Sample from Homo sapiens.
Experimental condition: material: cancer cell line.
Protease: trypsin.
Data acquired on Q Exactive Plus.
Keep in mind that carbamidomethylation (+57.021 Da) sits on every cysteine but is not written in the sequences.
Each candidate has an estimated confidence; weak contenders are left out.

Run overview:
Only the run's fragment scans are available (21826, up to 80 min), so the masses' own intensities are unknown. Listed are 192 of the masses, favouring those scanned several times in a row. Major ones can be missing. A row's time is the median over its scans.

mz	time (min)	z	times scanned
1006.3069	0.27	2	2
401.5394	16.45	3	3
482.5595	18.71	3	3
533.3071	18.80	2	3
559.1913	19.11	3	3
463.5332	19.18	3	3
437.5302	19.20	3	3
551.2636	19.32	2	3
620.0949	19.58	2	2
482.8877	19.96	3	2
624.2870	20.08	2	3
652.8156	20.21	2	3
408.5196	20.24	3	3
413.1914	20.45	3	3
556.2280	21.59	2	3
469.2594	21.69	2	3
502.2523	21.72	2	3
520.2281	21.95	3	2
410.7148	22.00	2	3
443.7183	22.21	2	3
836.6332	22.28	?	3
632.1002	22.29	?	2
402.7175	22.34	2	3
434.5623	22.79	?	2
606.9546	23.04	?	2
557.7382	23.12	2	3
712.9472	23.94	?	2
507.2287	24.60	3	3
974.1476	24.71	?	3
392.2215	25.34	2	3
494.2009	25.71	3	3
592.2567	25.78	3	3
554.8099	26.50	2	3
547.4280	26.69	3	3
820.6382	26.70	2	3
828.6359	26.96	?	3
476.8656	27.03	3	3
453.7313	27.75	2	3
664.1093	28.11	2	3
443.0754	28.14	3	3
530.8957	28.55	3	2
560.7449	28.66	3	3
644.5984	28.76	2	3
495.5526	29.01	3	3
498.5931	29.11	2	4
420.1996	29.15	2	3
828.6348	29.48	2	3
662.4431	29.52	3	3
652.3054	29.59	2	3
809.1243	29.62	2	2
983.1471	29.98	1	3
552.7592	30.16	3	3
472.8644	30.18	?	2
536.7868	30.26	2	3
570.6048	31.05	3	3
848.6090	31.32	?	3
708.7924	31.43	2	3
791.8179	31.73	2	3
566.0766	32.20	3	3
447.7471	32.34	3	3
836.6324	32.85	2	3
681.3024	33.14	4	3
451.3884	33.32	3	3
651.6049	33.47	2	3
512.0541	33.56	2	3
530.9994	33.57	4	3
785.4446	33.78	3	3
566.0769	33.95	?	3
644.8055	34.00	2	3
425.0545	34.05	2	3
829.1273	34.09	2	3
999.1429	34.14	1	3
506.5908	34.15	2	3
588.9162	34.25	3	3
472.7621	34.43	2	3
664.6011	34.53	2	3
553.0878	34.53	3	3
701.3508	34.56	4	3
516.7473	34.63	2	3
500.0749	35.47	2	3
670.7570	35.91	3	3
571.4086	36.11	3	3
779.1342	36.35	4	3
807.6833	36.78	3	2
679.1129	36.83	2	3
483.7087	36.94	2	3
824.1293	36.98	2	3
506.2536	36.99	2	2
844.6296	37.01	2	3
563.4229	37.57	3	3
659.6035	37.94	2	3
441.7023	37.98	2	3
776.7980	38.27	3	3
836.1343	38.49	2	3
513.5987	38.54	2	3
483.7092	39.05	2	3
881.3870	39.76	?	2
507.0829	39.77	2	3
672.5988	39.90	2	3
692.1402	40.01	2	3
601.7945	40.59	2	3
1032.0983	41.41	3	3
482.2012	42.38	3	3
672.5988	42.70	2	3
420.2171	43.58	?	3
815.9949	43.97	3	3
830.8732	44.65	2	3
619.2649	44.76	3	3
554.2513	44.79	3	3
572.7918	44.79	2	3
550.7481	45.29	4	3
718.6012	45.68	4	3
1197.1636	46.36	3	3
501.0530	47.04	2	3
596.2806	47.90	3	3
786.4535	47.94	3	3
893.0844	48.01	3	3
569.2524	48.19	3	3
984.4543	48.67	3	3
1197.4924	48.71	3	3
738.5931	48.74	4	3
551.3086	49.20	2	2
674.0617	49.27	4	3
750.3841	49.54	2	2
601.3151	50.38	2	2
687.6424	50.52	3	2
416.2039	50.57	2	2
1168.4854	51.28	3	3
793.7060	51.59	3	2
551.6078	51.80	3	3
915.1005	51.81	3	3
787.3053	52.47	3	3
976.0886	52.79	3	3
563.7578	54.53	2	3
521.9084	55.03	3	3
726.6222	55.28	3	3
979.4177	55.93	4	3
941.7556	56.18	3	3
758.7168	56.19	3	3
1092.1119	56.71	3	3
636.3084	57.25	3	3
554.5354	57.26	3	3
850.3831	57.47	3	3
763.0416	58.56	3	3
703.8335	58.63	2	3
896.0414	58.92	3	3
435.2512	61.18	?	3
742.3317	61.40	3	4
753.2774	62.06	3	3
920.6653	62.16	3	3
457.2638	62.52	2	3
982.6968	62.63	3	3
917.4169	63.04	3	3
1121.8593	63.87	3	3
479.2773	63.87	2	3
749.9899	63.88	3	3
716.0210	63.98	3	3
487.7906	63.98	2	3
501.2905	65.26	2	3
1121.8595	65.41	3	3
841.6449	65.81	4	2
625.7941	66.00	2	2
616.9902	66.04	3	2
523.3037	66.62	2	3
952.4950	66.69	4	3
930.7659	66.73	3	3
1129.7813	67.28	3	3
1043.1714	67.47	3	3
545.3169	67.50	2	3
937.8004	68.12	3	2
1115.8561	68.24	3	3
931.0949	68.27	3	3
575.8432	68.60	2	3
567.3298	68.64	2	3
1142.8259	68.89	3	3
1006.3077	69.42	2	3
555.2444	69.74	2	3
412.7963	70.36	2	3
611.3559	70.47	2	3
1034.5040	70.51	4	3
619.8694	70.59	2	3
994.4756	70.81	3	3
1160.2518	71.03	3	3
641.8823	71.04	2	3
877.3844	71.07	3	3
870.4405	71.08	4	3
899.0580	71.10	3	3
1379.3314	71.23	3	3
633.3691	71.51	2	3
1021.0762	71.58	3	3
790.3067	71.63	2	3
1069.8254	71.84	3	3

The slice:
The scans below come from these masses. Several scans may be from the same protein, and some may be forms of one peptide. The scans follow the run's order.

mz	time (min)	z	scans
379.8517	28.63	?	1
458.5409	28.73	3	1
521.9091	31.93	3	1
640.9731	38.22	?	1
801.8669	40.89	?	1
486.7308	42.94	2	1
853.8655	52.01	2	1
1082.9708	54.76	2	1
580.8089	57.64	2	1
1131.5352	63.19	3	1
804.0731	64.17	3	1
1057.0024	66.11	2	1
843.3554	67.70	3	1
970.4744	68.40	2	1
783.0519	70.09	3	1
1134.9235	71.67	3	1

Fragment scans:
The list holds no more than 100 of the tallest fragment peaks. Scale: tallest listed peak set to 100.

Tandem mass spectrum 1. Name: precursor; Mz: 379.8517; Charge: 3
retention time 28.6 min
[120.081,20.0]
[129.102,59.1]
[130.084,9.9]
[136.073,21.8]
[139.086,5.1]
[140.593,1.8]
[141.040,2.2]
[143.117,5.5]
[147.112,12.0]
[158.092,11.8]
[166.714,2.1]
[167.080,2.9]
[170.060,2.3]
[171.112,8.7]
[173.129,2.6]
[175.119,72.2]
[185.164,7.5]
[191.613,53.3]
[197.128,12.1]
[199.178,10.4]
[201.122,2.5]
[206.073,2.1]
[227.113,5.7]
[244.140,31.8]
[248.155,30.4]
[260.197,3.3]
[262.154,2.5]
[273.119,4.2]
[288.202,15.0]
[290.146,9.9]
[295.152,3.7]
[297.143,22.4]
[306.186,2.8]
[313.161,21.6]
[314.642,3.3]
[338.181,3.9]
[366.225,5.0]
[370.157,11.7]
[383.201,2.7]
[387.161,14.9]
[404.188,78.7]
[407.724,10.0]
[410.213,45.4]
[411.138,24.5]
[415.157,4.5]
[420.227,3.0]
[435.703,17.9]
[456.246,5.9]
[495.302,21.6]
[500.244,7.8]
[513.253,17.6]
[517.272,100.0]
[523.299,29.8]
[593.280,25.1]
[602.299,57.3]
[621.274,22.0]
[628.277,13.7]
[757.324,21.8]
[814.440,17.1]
Sequences that fit: {"SRS(ph)PLLNDR": "98%"}
From: Serine/threonine-protein kinase PRP4 homolog (PRP4K, Q13523)
Ion assignments: {"y(1)+": 175.119, "y(2)+": 290.146, "y(3)+": 404.188, "y(4)+": 517.272, "b(2)+": 244.140, "b(3)+": 411.138, "b(3)++": 206.073, "b(5)+": 621.274, "y(1)-NH3+": 158.092, "y(2)-NH3+": 273.119, "y(3)-NH3+": 387.161, "y(4)-NH3+": 500.244, "b(2)-NH3+": 227.113, "b(3)-H3PO4+": 313.161, "b(4)-H3PO4+": 410.213, "b(5)-H3PO4+": 523.299, "b(5)-H3PO4++": 262.154, "a(5)+": 593.280, "internal LLND": 456.246}

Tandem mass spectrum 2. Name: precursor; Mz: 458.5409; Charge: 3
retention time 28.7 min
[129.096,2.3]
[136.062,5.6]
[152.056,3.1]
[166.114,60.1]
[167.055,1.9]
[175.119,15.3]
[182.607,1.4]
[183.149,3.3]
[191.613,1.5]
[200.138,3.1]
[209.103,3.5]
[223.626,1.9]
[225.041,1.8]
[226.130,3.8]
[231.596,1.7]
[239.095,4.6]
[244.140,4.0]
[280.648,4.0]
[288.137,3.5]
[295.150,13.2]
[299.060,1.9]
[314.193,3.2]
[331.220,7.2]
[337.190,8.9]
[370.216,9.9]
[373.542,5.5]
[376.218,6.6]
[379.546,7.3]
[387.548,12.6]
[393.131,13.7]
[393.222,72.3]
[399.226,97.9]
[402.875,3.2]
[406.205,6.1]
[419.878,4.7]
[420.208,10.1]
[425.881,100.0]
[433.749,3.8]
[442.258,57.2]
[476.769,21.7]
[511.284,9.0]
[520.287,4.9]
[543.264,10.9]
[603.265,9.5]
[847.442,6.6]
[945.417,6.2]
Sequences that fit: {"S(ph)RS(ph)PLLNDRR": "99%"}
From: Serine/threonine-protein kinase PRP4 homolog (PRP4K, Q13523)
Ion assignments: {"y(1)+": 175.119, "y(2)+": 331.220, "y(2)++": 166.114, "y(3)++": 223.626, "y(4)++": 280.648, "y(5)++": 337.190, "y(7)++": 442.258, "y(9)+++": 402.875, "y(2)-NH3+": 314.193, "y(4)-NH3+": 543.264, "y(7)-NH3++": 433.749, "y(8)-H3PO4++": 476.769, "b(2)-H3PO4+": 226.130, "b(3)-H3PO4+": 393.131, "b(5)-H3PO4+": 603.265, "b(8)-H3PO4+": 945.417, "parent-H3PO4+++": 425.881}

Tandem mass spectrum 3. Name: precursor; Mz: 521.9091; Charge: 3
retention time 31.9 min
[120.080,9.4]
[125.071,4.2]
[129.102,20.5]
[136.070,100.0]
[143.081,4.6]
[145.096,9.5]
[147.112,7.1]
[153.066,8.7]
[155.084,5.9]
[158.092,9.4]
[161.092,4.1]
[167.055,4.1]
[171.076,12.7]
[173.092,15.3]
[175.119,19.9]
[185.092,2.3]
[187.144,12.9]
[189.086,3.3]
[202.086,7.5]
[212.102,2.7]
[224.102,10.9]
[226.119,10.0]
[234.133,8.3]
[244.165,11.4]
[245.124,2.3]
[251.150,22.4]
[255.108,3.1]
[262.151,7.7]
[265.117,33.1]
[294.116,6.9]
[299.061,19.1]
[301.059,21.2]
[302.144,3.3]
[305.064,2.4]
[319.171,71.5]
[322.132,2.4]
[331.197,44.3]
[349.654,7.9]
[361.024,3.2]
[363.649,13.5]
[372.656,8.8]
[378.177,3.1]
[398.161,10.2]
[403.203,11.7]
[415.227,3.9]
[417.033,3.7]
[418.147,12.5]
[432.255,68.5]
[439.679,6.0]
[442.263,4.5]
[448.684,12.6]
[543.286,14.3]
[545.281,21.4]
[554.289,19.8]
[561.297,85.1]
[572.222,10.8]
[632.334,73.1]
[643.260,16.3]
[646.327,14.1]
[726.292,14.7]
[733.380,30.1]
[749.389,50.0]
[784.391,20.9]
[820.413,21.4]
Sequences that fit: {"LHS(ph)PGATSTAELGSR": "99%"}
From: Centrosome-associated protein CEP250 (CEP250, Q9BV73)
Ion assignments: {"y(1)+": 175.119, "y(2)+": 262.151, "y(3)+": 319.171, "y(4)+": 432.255, "y(5)+": 561.297, "y(6)+": 632.334, "y(7)+": 733.380, "y(8)+": 820.413, "b(2)+": 251.150, "b(3)+": 418.147, "b(5)+": 572.222, "b(6)+": 643.260, "b(6)++": 322.132, "b(7)++": 372.656, "y(1)-NH3+": 158.092, "y(2)-NH3+": 245.124, "y(3)-NH3+": 302.144, "y(4)-NH3+": 415.227, "y(5)-H2O+": 543.286, "b(6)-H3PO4+": 545.281, "b(7)-H3PO4+": 646.327, "b(7)-H2O+": 726.292, "b(7)-H2O++": 363.649, "internal AT-CO": 145.096, "internal TS-CO": 161.092, "internal TS-H2O": 171.076, "internal AT": 173.092, "internal TS": 189.086, "internal PGA": 226.119, "internal HS(ph)": 305.064}

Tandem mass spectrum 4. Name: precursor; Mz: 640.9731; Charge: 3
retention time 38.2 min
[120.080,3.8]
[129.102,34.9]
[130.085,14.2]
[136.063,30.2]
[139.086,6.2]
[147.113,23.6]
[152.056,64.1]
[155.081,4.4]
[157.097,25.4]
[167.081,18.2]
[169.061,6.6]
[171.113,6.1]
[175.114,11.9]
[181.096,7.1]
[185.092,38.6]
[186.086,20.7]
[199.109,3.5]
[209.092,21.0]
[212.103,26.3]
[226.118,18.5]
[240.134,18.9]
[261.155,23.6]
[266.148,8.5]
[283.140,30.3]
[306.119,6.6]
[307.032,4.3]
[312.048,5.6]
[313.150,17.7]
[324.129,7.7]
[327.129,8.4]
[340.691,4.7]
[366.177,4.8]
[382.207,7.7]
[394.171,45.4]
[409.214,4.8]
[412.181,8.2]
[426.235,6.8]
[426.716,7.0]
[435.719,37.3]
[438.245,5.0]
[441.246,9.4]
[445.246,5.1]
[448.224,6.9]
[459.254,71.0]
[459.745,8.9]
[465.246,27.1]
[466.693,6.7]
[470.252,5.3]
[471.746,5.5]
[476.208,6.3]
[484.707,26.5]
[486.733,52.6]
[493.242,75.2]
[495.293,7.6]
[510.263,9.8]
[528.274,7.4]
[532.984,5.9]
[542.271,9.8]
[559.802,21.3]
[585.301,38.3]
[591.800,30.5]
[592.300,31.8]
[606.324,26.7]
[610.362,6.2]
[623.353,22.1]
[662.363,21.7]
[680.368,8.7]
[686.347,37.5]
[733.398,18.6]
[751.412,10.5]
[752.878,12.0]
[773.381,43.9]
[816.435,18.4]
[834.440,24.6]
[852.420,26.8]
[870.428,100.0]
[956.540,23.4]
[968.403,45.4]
Sequences that fit: {"QPGQVIGATTPSTGS(ph)PTNK": "98%"}
From: YEATS domain-containing protein 2 (YEATS2, Q9ULM3)
Ion assignments: {"y(1)+": 147.113, "y(2)+": 261.155, "y(4)+": 459.254, "y(9)+": 968.403, "y(9)++": 484.707, "b(2)+": 226.118, "b(3)+": 283.140, "b(5)+": 510.263, "b(6)+": 623.353, "b(7)+": 680.368, "b(8)+": 751.412, "y(1)-H2O+": 129.102, "y(1)-NH3+": 130.085, "y(4)-H2O+": 441.246, "y(5)-H3PO4+": 528.274, "y(6)-H3PO4+": 585.301, "y(7)-H3PO4+": 686.347, "y(8)-H3PO4+": 773.381, "y(9)-H3PO4+": 870.428, "y(9)-H3PO4++": 435.719, "b(2)-NH3+": 209.092, "b(4)-NH3+": 394.171, "b(5)-NH3+": 493.242, "b(6)-NH3+": 606.324, "b(7)-H2O+": 662.363, "b(8)-H2O+": 733.398, "b(9)-H2O+": 834.440, "internal PG": 155.081, "internal PS-CO": 157.097, "internal PS-H2O": 167.081, "internal IG": 171.113, "internal TP-H2O": 181.096, "internal PS": 185.092, "internal GQ": 186.086, "internal TP": 199.109, "internal PTN": 313.150, "internal PGQV": 382.207, "internal PGQVI": 495.293}

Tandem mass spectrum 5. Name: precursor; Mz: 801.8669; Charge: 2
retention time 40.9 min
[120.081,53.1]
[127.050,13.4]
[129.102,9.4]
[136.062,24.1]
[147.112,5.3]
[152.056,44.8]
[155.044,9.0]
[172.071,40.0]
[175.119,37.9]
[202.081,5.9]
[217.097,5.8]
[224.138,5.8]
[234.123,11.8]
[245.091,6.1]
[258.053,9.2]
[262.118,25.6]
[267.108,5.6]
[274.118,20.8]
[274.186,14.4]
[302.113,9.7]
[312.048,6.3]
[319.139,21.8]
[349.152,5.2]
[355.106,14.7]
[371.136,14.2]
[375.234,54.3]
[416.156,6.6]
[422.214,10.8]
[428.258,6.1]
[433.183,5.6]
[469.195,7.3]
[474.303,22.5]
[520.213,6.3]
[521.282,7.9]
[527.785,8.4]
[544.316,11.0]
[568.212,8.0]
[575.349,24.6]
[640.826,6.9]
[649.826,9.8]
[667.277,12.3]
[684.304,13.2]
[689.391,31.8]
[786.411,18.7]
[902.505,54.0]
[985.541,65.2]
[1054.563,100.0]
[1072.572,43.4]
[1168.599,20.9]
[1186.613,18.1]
Sequences that fit: {"GNFNST(ph)VNNTVTVR": "99%"}
From: Dedicator of cytokinesis protein 10 (DOCK10, Q96BY6)
Ion assignments: {"y(1)+": 175.119, "y(2)+": 274.186, "y(3)+": 375.234, "y(4)+": 474.303, "y(5)+": 575.349, "y(6)+": 689.391, "y(8)+": 902.505, "b(2)+": 172.071, "b(3)+": 319.139, "b(4)+": 433.183, "b(5)+": 520.213, "y(7)-NH3+": 786.411, "y(9)-H3PO4+": 985.541, "y(10)-H3PO4+": 1072.572, "y(11)-H3PO4+": 1186.613, "b(2)-NH3+": 155.044, "b(3)-NH3+": 302.113, "b(4)-NH3+": 416.156, "internal NS": 202.081, "internal NF-CO": 234.123, "internal NF": 262.118, "internal FNS": 349.152, "immonium F": 120.081}

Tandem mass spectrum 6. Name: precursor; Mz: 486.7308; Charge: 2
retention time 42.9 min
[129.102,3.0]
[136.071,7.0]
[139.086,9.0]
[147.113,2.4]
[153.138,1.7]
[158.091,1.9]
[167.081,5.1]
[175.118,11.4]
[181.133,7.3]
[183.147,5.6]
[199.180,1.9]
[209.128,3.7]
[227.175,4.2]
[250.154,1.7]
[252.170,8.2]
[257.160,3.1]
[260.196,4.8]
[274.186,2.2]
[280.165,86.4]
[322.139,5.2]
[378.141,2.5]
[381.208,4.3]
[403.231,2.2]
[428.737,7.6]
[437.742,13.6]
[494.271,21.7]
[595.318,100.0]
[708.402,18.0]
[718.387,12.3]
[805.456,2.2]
Sequences that fit: {"S(ph)PLTGYVR": "99%"}
From: High mobility group protein 20A (HMG20A, Q9NP66)
Ion assignments: {"y(1)+": 175.118, "y(2)+": 274.186, "y(4)+": 494.271, "y(5)+": 595.318, "y(6)+": 708.402, "y(7)+": 805.456, "y(7)++": 403.231, "b(3)+": 378.141, "y(1)-NH3+": 158.091, "y(2)-NH3+": 257.160, "b(2)-H3PO4+": 167.081, "b(3)-H3PO4+": 280.165, "b(4)-H3PO4+": 381.208, "parent-H3PO4++": 437.742, "internal TGY": 322.139}

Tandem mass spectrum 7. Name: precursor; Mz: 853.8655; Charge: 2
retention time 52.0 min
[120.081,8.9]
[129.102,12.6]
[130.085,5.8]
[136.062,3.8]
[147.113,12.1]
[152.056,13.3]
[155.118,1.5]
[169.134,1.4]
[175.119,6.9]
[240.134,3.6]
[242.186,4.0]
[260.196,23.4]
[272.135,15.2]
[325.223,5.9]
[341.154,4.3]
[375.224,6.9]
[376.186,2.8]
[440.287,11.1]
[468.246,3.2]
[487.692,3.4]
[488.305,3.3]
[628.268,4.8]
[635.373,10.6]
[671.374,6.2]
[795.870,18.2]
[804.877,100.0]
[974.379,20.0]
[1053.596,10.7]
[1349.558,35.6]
Sequences that fit: unassigned

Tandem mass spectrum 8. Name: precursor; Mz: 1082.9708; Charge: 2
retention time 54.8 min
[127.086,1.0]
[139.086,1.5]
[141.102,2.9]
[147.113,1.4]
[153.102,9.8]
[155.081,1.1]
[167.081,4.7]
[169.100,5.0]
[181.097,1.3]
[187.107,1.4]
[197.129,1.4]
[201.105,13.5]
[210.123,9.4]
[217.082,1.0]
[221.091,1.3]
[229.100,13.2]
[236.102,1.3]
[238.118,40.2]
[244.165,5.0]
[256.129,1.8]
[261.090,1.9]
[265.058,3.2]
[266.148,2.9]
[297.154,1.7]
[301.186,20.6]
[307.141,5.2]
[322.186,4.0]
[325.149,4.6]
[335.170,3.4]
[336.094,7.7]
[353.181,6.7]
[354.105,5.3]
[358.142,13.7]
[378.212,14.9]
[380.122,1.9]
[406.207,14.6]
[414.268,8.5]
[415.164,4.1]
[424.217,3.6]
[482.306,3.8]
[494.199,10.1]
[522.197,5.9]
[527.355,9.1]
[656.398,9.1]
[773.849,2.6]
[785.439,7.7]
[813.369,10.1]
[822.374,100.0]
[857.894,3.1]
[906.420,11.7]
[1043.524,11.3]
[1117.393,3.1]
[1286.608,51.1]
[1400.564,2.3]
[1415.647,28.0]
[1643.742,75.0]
Sequences that fit: {"VSS(ph)PAPMEGGEEEEELLGPK": "95%"}
From: AT-rich interactive domain-containing protein 1A (ARID1A, O14497)
Ion assignments: {"y(1)+": 147.113, "y(2)+": 244.165, "y(3)+": 301.186, "y(4)+": 414.268, "y(5)+": 527.355, "y(6)+": 656.398, "y(7)+": 785.439, "y(9)+": 1043.524, "y(12)+": 1286.608, "y(13)+": 1415.647, "y(14)++": 773.849, "y(15)+": 1643.742, "y(15)++": 822.374, "y(16)++": 857.894, "y(17)++": 906.420, "b(2)+": 187.107, "b(3)+": 354.105, "b(5)+": 522.197, "y(15)-H2O++": 813.369, "b(3)-H3PO4+": 256.129, "b(3)-H2O+": 336.094, "b(4)-H3PO4+": 353.181, "b(5)-H3PO4+": 424.217, "a(5)+": 494.199, "internal GP-CO": 127.086, "internal GP": 155.081, "internal PM-CO": 201.105, "internal PM": 229.100, "internal ME": 261.090, "internal S(ph)P": 265.058, "internal PAP": 266.148, "internal PME": 358.142, "internal PMEG": 415.164}

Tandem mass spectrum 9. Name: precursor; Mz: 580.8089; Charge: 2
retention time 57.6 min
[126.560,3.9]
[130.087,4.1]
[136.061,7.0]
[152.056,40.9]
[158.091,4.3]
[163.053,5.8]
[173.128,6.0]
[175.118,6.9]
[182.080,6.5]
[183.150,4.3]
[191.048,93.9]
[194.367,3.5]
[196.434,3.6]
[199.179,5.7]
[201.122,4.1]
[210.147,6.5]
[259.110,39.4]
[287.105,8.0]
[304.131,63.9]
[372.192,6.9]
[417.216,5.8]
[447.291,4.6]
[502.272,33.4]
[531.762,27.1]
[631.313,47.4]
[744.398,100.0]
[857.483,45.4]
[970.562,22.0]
Sequences that fit: {"(carb)-M(ox)ILLEVNNR": "90%"}
From: Actin-related protein 2/3 complex subunit 2 (ARPC2, O15144)
Ion assignments: {"y(1)+": 175.118, "y(4)+": 502.272, "y(5)+": 631.313, "y(6)+": 744.398, "y(7)+": 857.483, "y(8)+": 970.562, "b(1)+": 191.048, "b(2)+": 304.131, "b(3)+": 417.216, "y(1)-NH3+": 158.091, "a(1)+": 163.053}

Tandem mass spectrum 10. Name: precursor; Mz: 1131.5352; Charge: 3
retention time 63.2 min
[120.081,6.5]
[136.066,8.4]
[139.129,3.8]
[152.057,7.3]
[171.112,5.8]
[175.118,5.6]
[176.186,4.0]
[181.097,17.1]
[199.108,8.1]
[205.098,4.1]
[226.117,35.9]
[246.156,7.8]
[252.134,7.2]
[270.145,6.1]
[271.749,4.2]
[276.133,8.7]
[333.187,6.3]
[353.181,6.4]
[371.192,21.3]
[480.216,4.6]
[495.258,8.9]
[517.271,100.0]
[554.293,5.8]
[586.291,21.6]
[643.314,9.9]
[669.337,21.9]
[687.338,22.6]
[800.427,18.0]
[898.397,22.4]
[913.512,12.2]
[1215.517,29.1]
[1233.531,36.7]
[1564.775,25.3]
Sequences that fit: {"FGAMGGGGPSAAGGGTPQPTATPTLNQLLTS(ph)PSSAR": "90%"}
From: AT-rich interactive domain-containing protein 1A (ARID1A, O14497)
Ion assignments: {"y(1)+": 175.118, "y(2)+": 246.156, "y(3)+": 333.187, "y(5)+": 517.271, "y(8)+": 898.397, "y(14)+": 1564.775, "b(2)+": 205.098, "b(3)+": 276.133, "b(16)+": 1233.531, "y(6)-H3PO4+": 586.291, "y(7)-H3PO4+": 687.338, "y(8)-H3PO4+": 800.427, "y(9)-H3PO4+": 913.512, "b(16)-H2O+": 1215.517, "internal TP-CO": 171.112, "internal TP-H2O": 181.097, "internal TP": 199.108, "internal PQ": 226.117, "internal PTA-H2O": 252.134, "internal PTA": 270.145, "internal PTAT": 371.192, "internal PQPTA": 495.258, "internal PTLNQ": 554.293, "immonium F": 120.081}

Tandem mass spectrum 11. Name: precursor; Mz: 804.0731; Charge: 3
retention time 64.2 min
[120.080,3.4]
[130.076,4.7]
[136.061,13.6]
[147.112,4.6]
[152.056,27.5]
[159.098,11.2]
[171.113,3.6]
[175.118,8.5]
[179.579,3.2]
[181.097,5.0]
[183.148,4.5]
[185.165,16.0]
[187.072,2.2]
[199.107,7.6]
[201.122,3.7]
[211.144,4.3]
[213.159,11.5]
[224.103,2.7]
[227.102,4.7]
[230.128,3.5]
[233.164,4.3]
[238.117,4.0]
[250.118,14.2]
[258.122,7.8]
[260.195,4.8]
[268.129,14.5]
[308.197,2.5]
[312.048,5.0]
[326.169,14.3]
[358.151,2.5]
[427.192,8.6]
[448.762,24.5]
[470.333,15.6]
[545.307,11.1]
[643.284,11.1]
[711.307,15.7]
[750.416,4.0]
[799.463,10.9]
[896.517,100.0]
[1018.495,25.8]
Sequences that fit: {"WASEPGT(ph)PPLPTSLPSQNPILK": "65%", "WAS(ph)EPGTPPLPTSLPSQNPILK": "15%", "WASEPGTPPLPTS(ph)LPSQNPILK": "5%"}
The doubt is over which residue is modified.
From: Serrate RNA effector molecule homolog (SRRT, Q9BXP5)
Ion assignments (first sequence): {"y(1)+": 147.112, "y(2)+": 260.195, "y(4)+": 470.333, "y(7)+": 799.463, "y(8)+": 896.517, "y(8)++": 448.762, "b(2)+": 258.122, "b(7)-H3PO4+": 711.307, "b(10)-H3PO4+": 1018.495, "a(2)+": 230.128, "internal PT-CO": 171.113, "internal PT-H2O": 181.097, "internal PL-CO": 183.148, "internal PT": 199.107, "internal SL": 201.122, "internal PL": 211.144, "internal EP": 227.102, "internal PPL": 308.197, "internal PSQN": 427.192, "internal PGT(ph)PPL": 643.284}

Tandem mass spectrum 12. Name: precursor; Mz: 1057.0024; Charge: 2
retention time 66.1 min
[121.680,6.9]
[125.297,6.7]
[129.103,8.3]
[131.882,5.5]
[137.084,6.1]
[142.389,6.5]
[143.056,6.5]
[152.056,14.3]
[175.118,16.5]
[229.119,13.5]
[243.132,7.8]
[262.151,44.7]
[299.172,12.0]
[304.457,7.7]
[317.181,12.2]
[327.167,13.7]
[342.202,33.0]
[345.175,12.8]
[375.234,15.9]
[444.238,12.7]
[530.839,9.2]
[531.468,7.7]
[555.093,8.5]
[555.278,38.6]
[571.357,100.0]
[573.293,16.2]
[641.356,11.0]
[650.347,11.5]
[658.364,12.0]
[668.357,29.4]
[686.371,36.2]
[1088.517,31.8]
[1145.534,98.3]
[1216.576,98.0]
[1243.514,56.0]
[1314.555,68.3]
Sequences that fit: {"SGSIVELIAGGGSSCS(ph)PVLSR": "70%", "SGSIVELIAGGGSS(ph)CSPVLSR": "15%", "SGSIVELIAGGGS(ph)SCSPVLSR": "10%"}
The doubt is over which residue is modified.
From: Huntingtin (HTT, P42858)
Ion assignments (first sequence): {"y(1)+": 175.118, "y(2)+": 262.151, "y(3)+": 375.234, "y(5)+": 571.357, "y(12)+": 1243.514, "y(13)+": 1314.555, "b(4)+": 345.175, "b(5)+": 444.238, "b(6)+": 573.293, "b(7)+": 686.371, "y(11)-H3PO4+": 1088.517, "y(12)-H3PO4+": 1145.534, "y(13)-H3PO4+": 1216.576, "b(4)-H2O+": 327.167, "b(6)-H2O+": 555.278, "b(7)-H2O+": 668.357, "a(4)+": 317.181, "internal VE": 229.119, "internal EL": 243.132, "internal IAGG": 299.172, "internal IVE": 342.202}

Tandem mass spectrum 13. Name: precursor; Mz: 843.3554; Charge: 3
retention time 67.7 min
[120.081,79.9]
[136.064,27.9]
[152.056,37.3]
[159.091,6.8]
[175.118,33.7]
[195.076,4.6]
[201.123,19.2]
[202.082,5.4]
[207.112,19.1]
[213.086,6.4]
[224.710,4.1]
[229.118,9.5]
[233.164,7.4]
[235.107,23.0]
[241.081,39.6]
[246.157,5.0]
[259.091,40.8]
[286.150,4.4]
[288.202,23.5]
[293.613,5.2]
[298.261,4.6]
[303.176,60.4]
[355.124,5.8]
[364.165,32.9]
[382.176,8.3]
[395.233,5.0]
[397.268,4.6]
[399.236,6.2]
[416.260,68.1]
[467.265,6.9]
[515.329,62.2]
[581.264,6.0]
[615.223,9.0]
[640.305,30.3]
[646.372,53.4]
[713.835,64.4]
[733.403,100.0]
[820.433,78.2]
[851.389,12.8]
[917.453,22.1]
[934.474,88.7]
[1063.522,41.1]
Sequences that fit: {"FSFLAS(ph)DTEEEEENSSMVLGAR": "70%", "FSFLASDT(ph)EEEEENSSMVLGAR": "25%"}
The doubt is over which residue is modified.
From: Histone-lysine N-methyltransferase SETD1A (SETD1A, O15047)
Ion assignments (first sequence): {"y(1)+": 175.118, "y(2)+": 246.157, "y(3)+": 303.176, "y(4)+": 416.260, "y(5)+": 515.329, "y(6)+": 646.372, "y(7)+": 733.403, "y(8)+": 820.433, "y(9)+": 934.474, "y(10)+": 1063.522, "b(2)+": 235.107, "b(3)+": 382.176, "y(3)-NH3+": 286.150, "y(4)-NH3+": 399.236, "y(9)-NH3+": 917.453, "b(3)-H2O+": 364.165, "b(8)-H3PO4+": 851.389, "a(2)+": 207.112, "internal NS": 202.082, "internal EE-H2O": 241.081, "internal EE": 259.091, "immonium F": 120.081}

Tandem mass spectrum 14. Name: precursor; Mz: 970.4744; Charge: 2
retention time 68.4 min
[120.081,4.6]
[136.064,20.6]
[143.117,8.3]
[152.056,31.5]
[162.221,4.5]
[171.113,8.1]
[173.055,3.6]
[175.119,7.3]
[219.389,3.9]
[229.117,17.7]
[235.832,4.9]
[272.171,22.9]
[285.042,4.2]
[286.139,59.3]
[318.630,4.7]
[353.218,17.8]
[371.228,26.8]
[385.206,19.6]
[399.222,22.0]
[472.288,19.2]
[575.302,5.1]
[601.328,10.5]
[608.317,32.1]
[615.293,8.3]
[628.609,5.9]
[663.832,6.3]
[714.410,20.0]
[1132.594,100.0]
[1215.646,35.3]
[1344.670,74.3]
Sequences that fit: {"LDGLVET(ph)PTGYIESLPR": "99%"}
From: Nucleosome assembly protein 1-like 1 (NAP1L1, P55209)
Ion assignments: {"y(1)+": 175.119, "y(2)+": 272.171, "y(4)+": 472.288, "y(5)+": 601.328, "y(6)+": 714.410, "y(10)+": 1132.594, "b(2)+": 229.117, "b(3)+": 286.139, "b(4)+": 399.222, "y(11)-H3PO4++": 608.317, "y(12)-H3PO4+": 1344.670, "a(4)+": 371.228, "internal GL-CO": 143.117, "internal GL": 171.113, "internal DG": 173.055, "internal DGLV": 385.206}

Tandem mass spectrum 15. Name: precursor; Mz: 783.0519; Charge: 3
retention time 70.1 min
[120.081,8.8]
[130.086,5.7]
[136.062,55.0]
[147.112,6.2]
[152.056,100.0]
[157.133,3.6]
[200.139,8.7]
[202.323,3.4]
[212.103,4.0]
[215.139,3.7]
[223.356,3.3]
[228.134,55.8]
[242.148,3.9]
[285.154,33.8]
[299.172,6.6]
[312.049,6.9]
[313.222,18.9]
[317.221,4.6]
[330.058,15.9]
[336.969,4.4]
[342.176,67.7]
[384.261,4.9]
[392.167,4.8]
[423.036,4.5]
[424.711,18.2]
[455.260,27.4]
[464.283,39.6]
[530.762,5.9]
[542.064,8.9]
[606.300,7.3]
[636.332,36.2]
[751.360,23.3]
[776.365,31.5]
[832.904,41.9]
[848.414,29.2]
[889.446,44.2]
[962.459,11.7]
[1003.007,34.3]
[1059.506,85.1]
Sequences that fit: {"KAIADWYNEKGGM(ox)ALALAVT(ph)K as its M+1 isotope": "30%"}
From: RNA-binding protein RO60 (RO60, P10155), if the peptide is right
Ion assignments: {"y(1)+": 147.112, "b(2)+": 200.139, "b(3)+": 313.222, "b(4)+": 384.261, "b(7)+": 848.414, "b(7)++": 424.711, "b(8)+": 962.459, "b(14)++": 776.365, "b(15)++": 832.904, "y(1)-NH3+": 130.086}

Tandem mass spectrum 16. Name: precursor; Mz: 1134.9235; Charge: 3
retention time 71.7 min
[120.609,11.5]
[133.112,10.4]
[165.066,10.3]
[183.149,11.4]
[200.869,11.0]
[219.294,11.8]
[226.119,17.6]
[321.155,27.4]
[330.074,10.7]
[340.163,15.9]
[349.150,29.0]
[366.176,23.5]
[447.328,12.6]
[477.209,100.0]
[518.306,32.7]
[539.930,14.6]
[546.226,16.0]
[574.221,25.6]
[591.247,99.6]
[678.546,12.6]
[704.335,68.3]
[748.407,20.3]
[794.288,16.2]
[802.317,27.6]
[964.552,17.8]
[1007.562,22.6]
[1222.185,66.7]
Sequences that fit: unknown

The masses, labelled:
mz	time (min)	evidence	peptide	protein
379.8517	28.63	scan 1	SRS(ph)PLLNDR	PRP4K
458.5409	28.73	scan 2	S(ph)RS(ph)PLLNDRR	PRP4K
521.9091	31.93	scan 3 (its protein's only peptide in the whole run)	LHS(ph)PGATSTAELGSR	CEP250 (rests on one peptide)
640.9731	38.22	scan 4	QPGQVIGATTPSTGS(ph)PTNK	YEATS2
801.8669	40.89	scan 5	GNFNST(ph)VNNTVTVR	DOCK10
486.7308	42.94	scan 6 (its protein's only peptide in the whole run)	S(ph)PLTGYVR	HMG20A (rests on one peptide)
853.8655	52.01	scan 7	unknown	-
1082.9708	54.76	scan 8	VSS(ph)PAPMEGGEEEEELLGPK	ARID1A
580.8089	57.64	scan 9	(carb)-M(ox)ILLEVNNR	ARPC2
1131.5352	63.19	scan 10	FGAMGGGGPSAAGGGTPQPTATPTLNQLLTS(ph)PSSAR	ARID1A
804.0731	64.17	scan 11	WASEPGT(ph)PPLPTSLPSQNPILK (site uncertain)	SRRT
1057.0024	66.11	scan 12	SGSIVELIAGGGSSCS(ph)PVLSR (site uncertain)	HTT
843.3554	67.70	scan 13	FSFLAS(ph)DTEEEEENSSMVLGAR (site uncertain)	SETD1A
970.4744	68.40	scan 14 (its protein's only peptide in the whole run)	LDGLVET(ph)PTGYIESLPR	NAP1L1 (rests on one peptide)
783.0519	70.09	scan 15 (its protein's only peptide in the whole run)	KAIADWYNEKGGM(ox)ALALAVT(ph)K as its M+1 isotope (only a guess)	RO60, if the peptide is right (rests on one peptide)
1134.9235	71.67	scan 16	unknown	-

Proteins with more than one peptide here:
- Scans 1 and 2: 2 peptides of Serine/threonine-protein kinase PRP4 homolog (PRP4K, Q13523). These scans cover residues 366-375 of its 1007 residues.
- Scans 8 and 10: 2 peptides of AT-rich interactive domain-containing protein 1A (ARID1A, O14497). These scans cover residues 271-306 and 1753-1772 of its 2285 residues.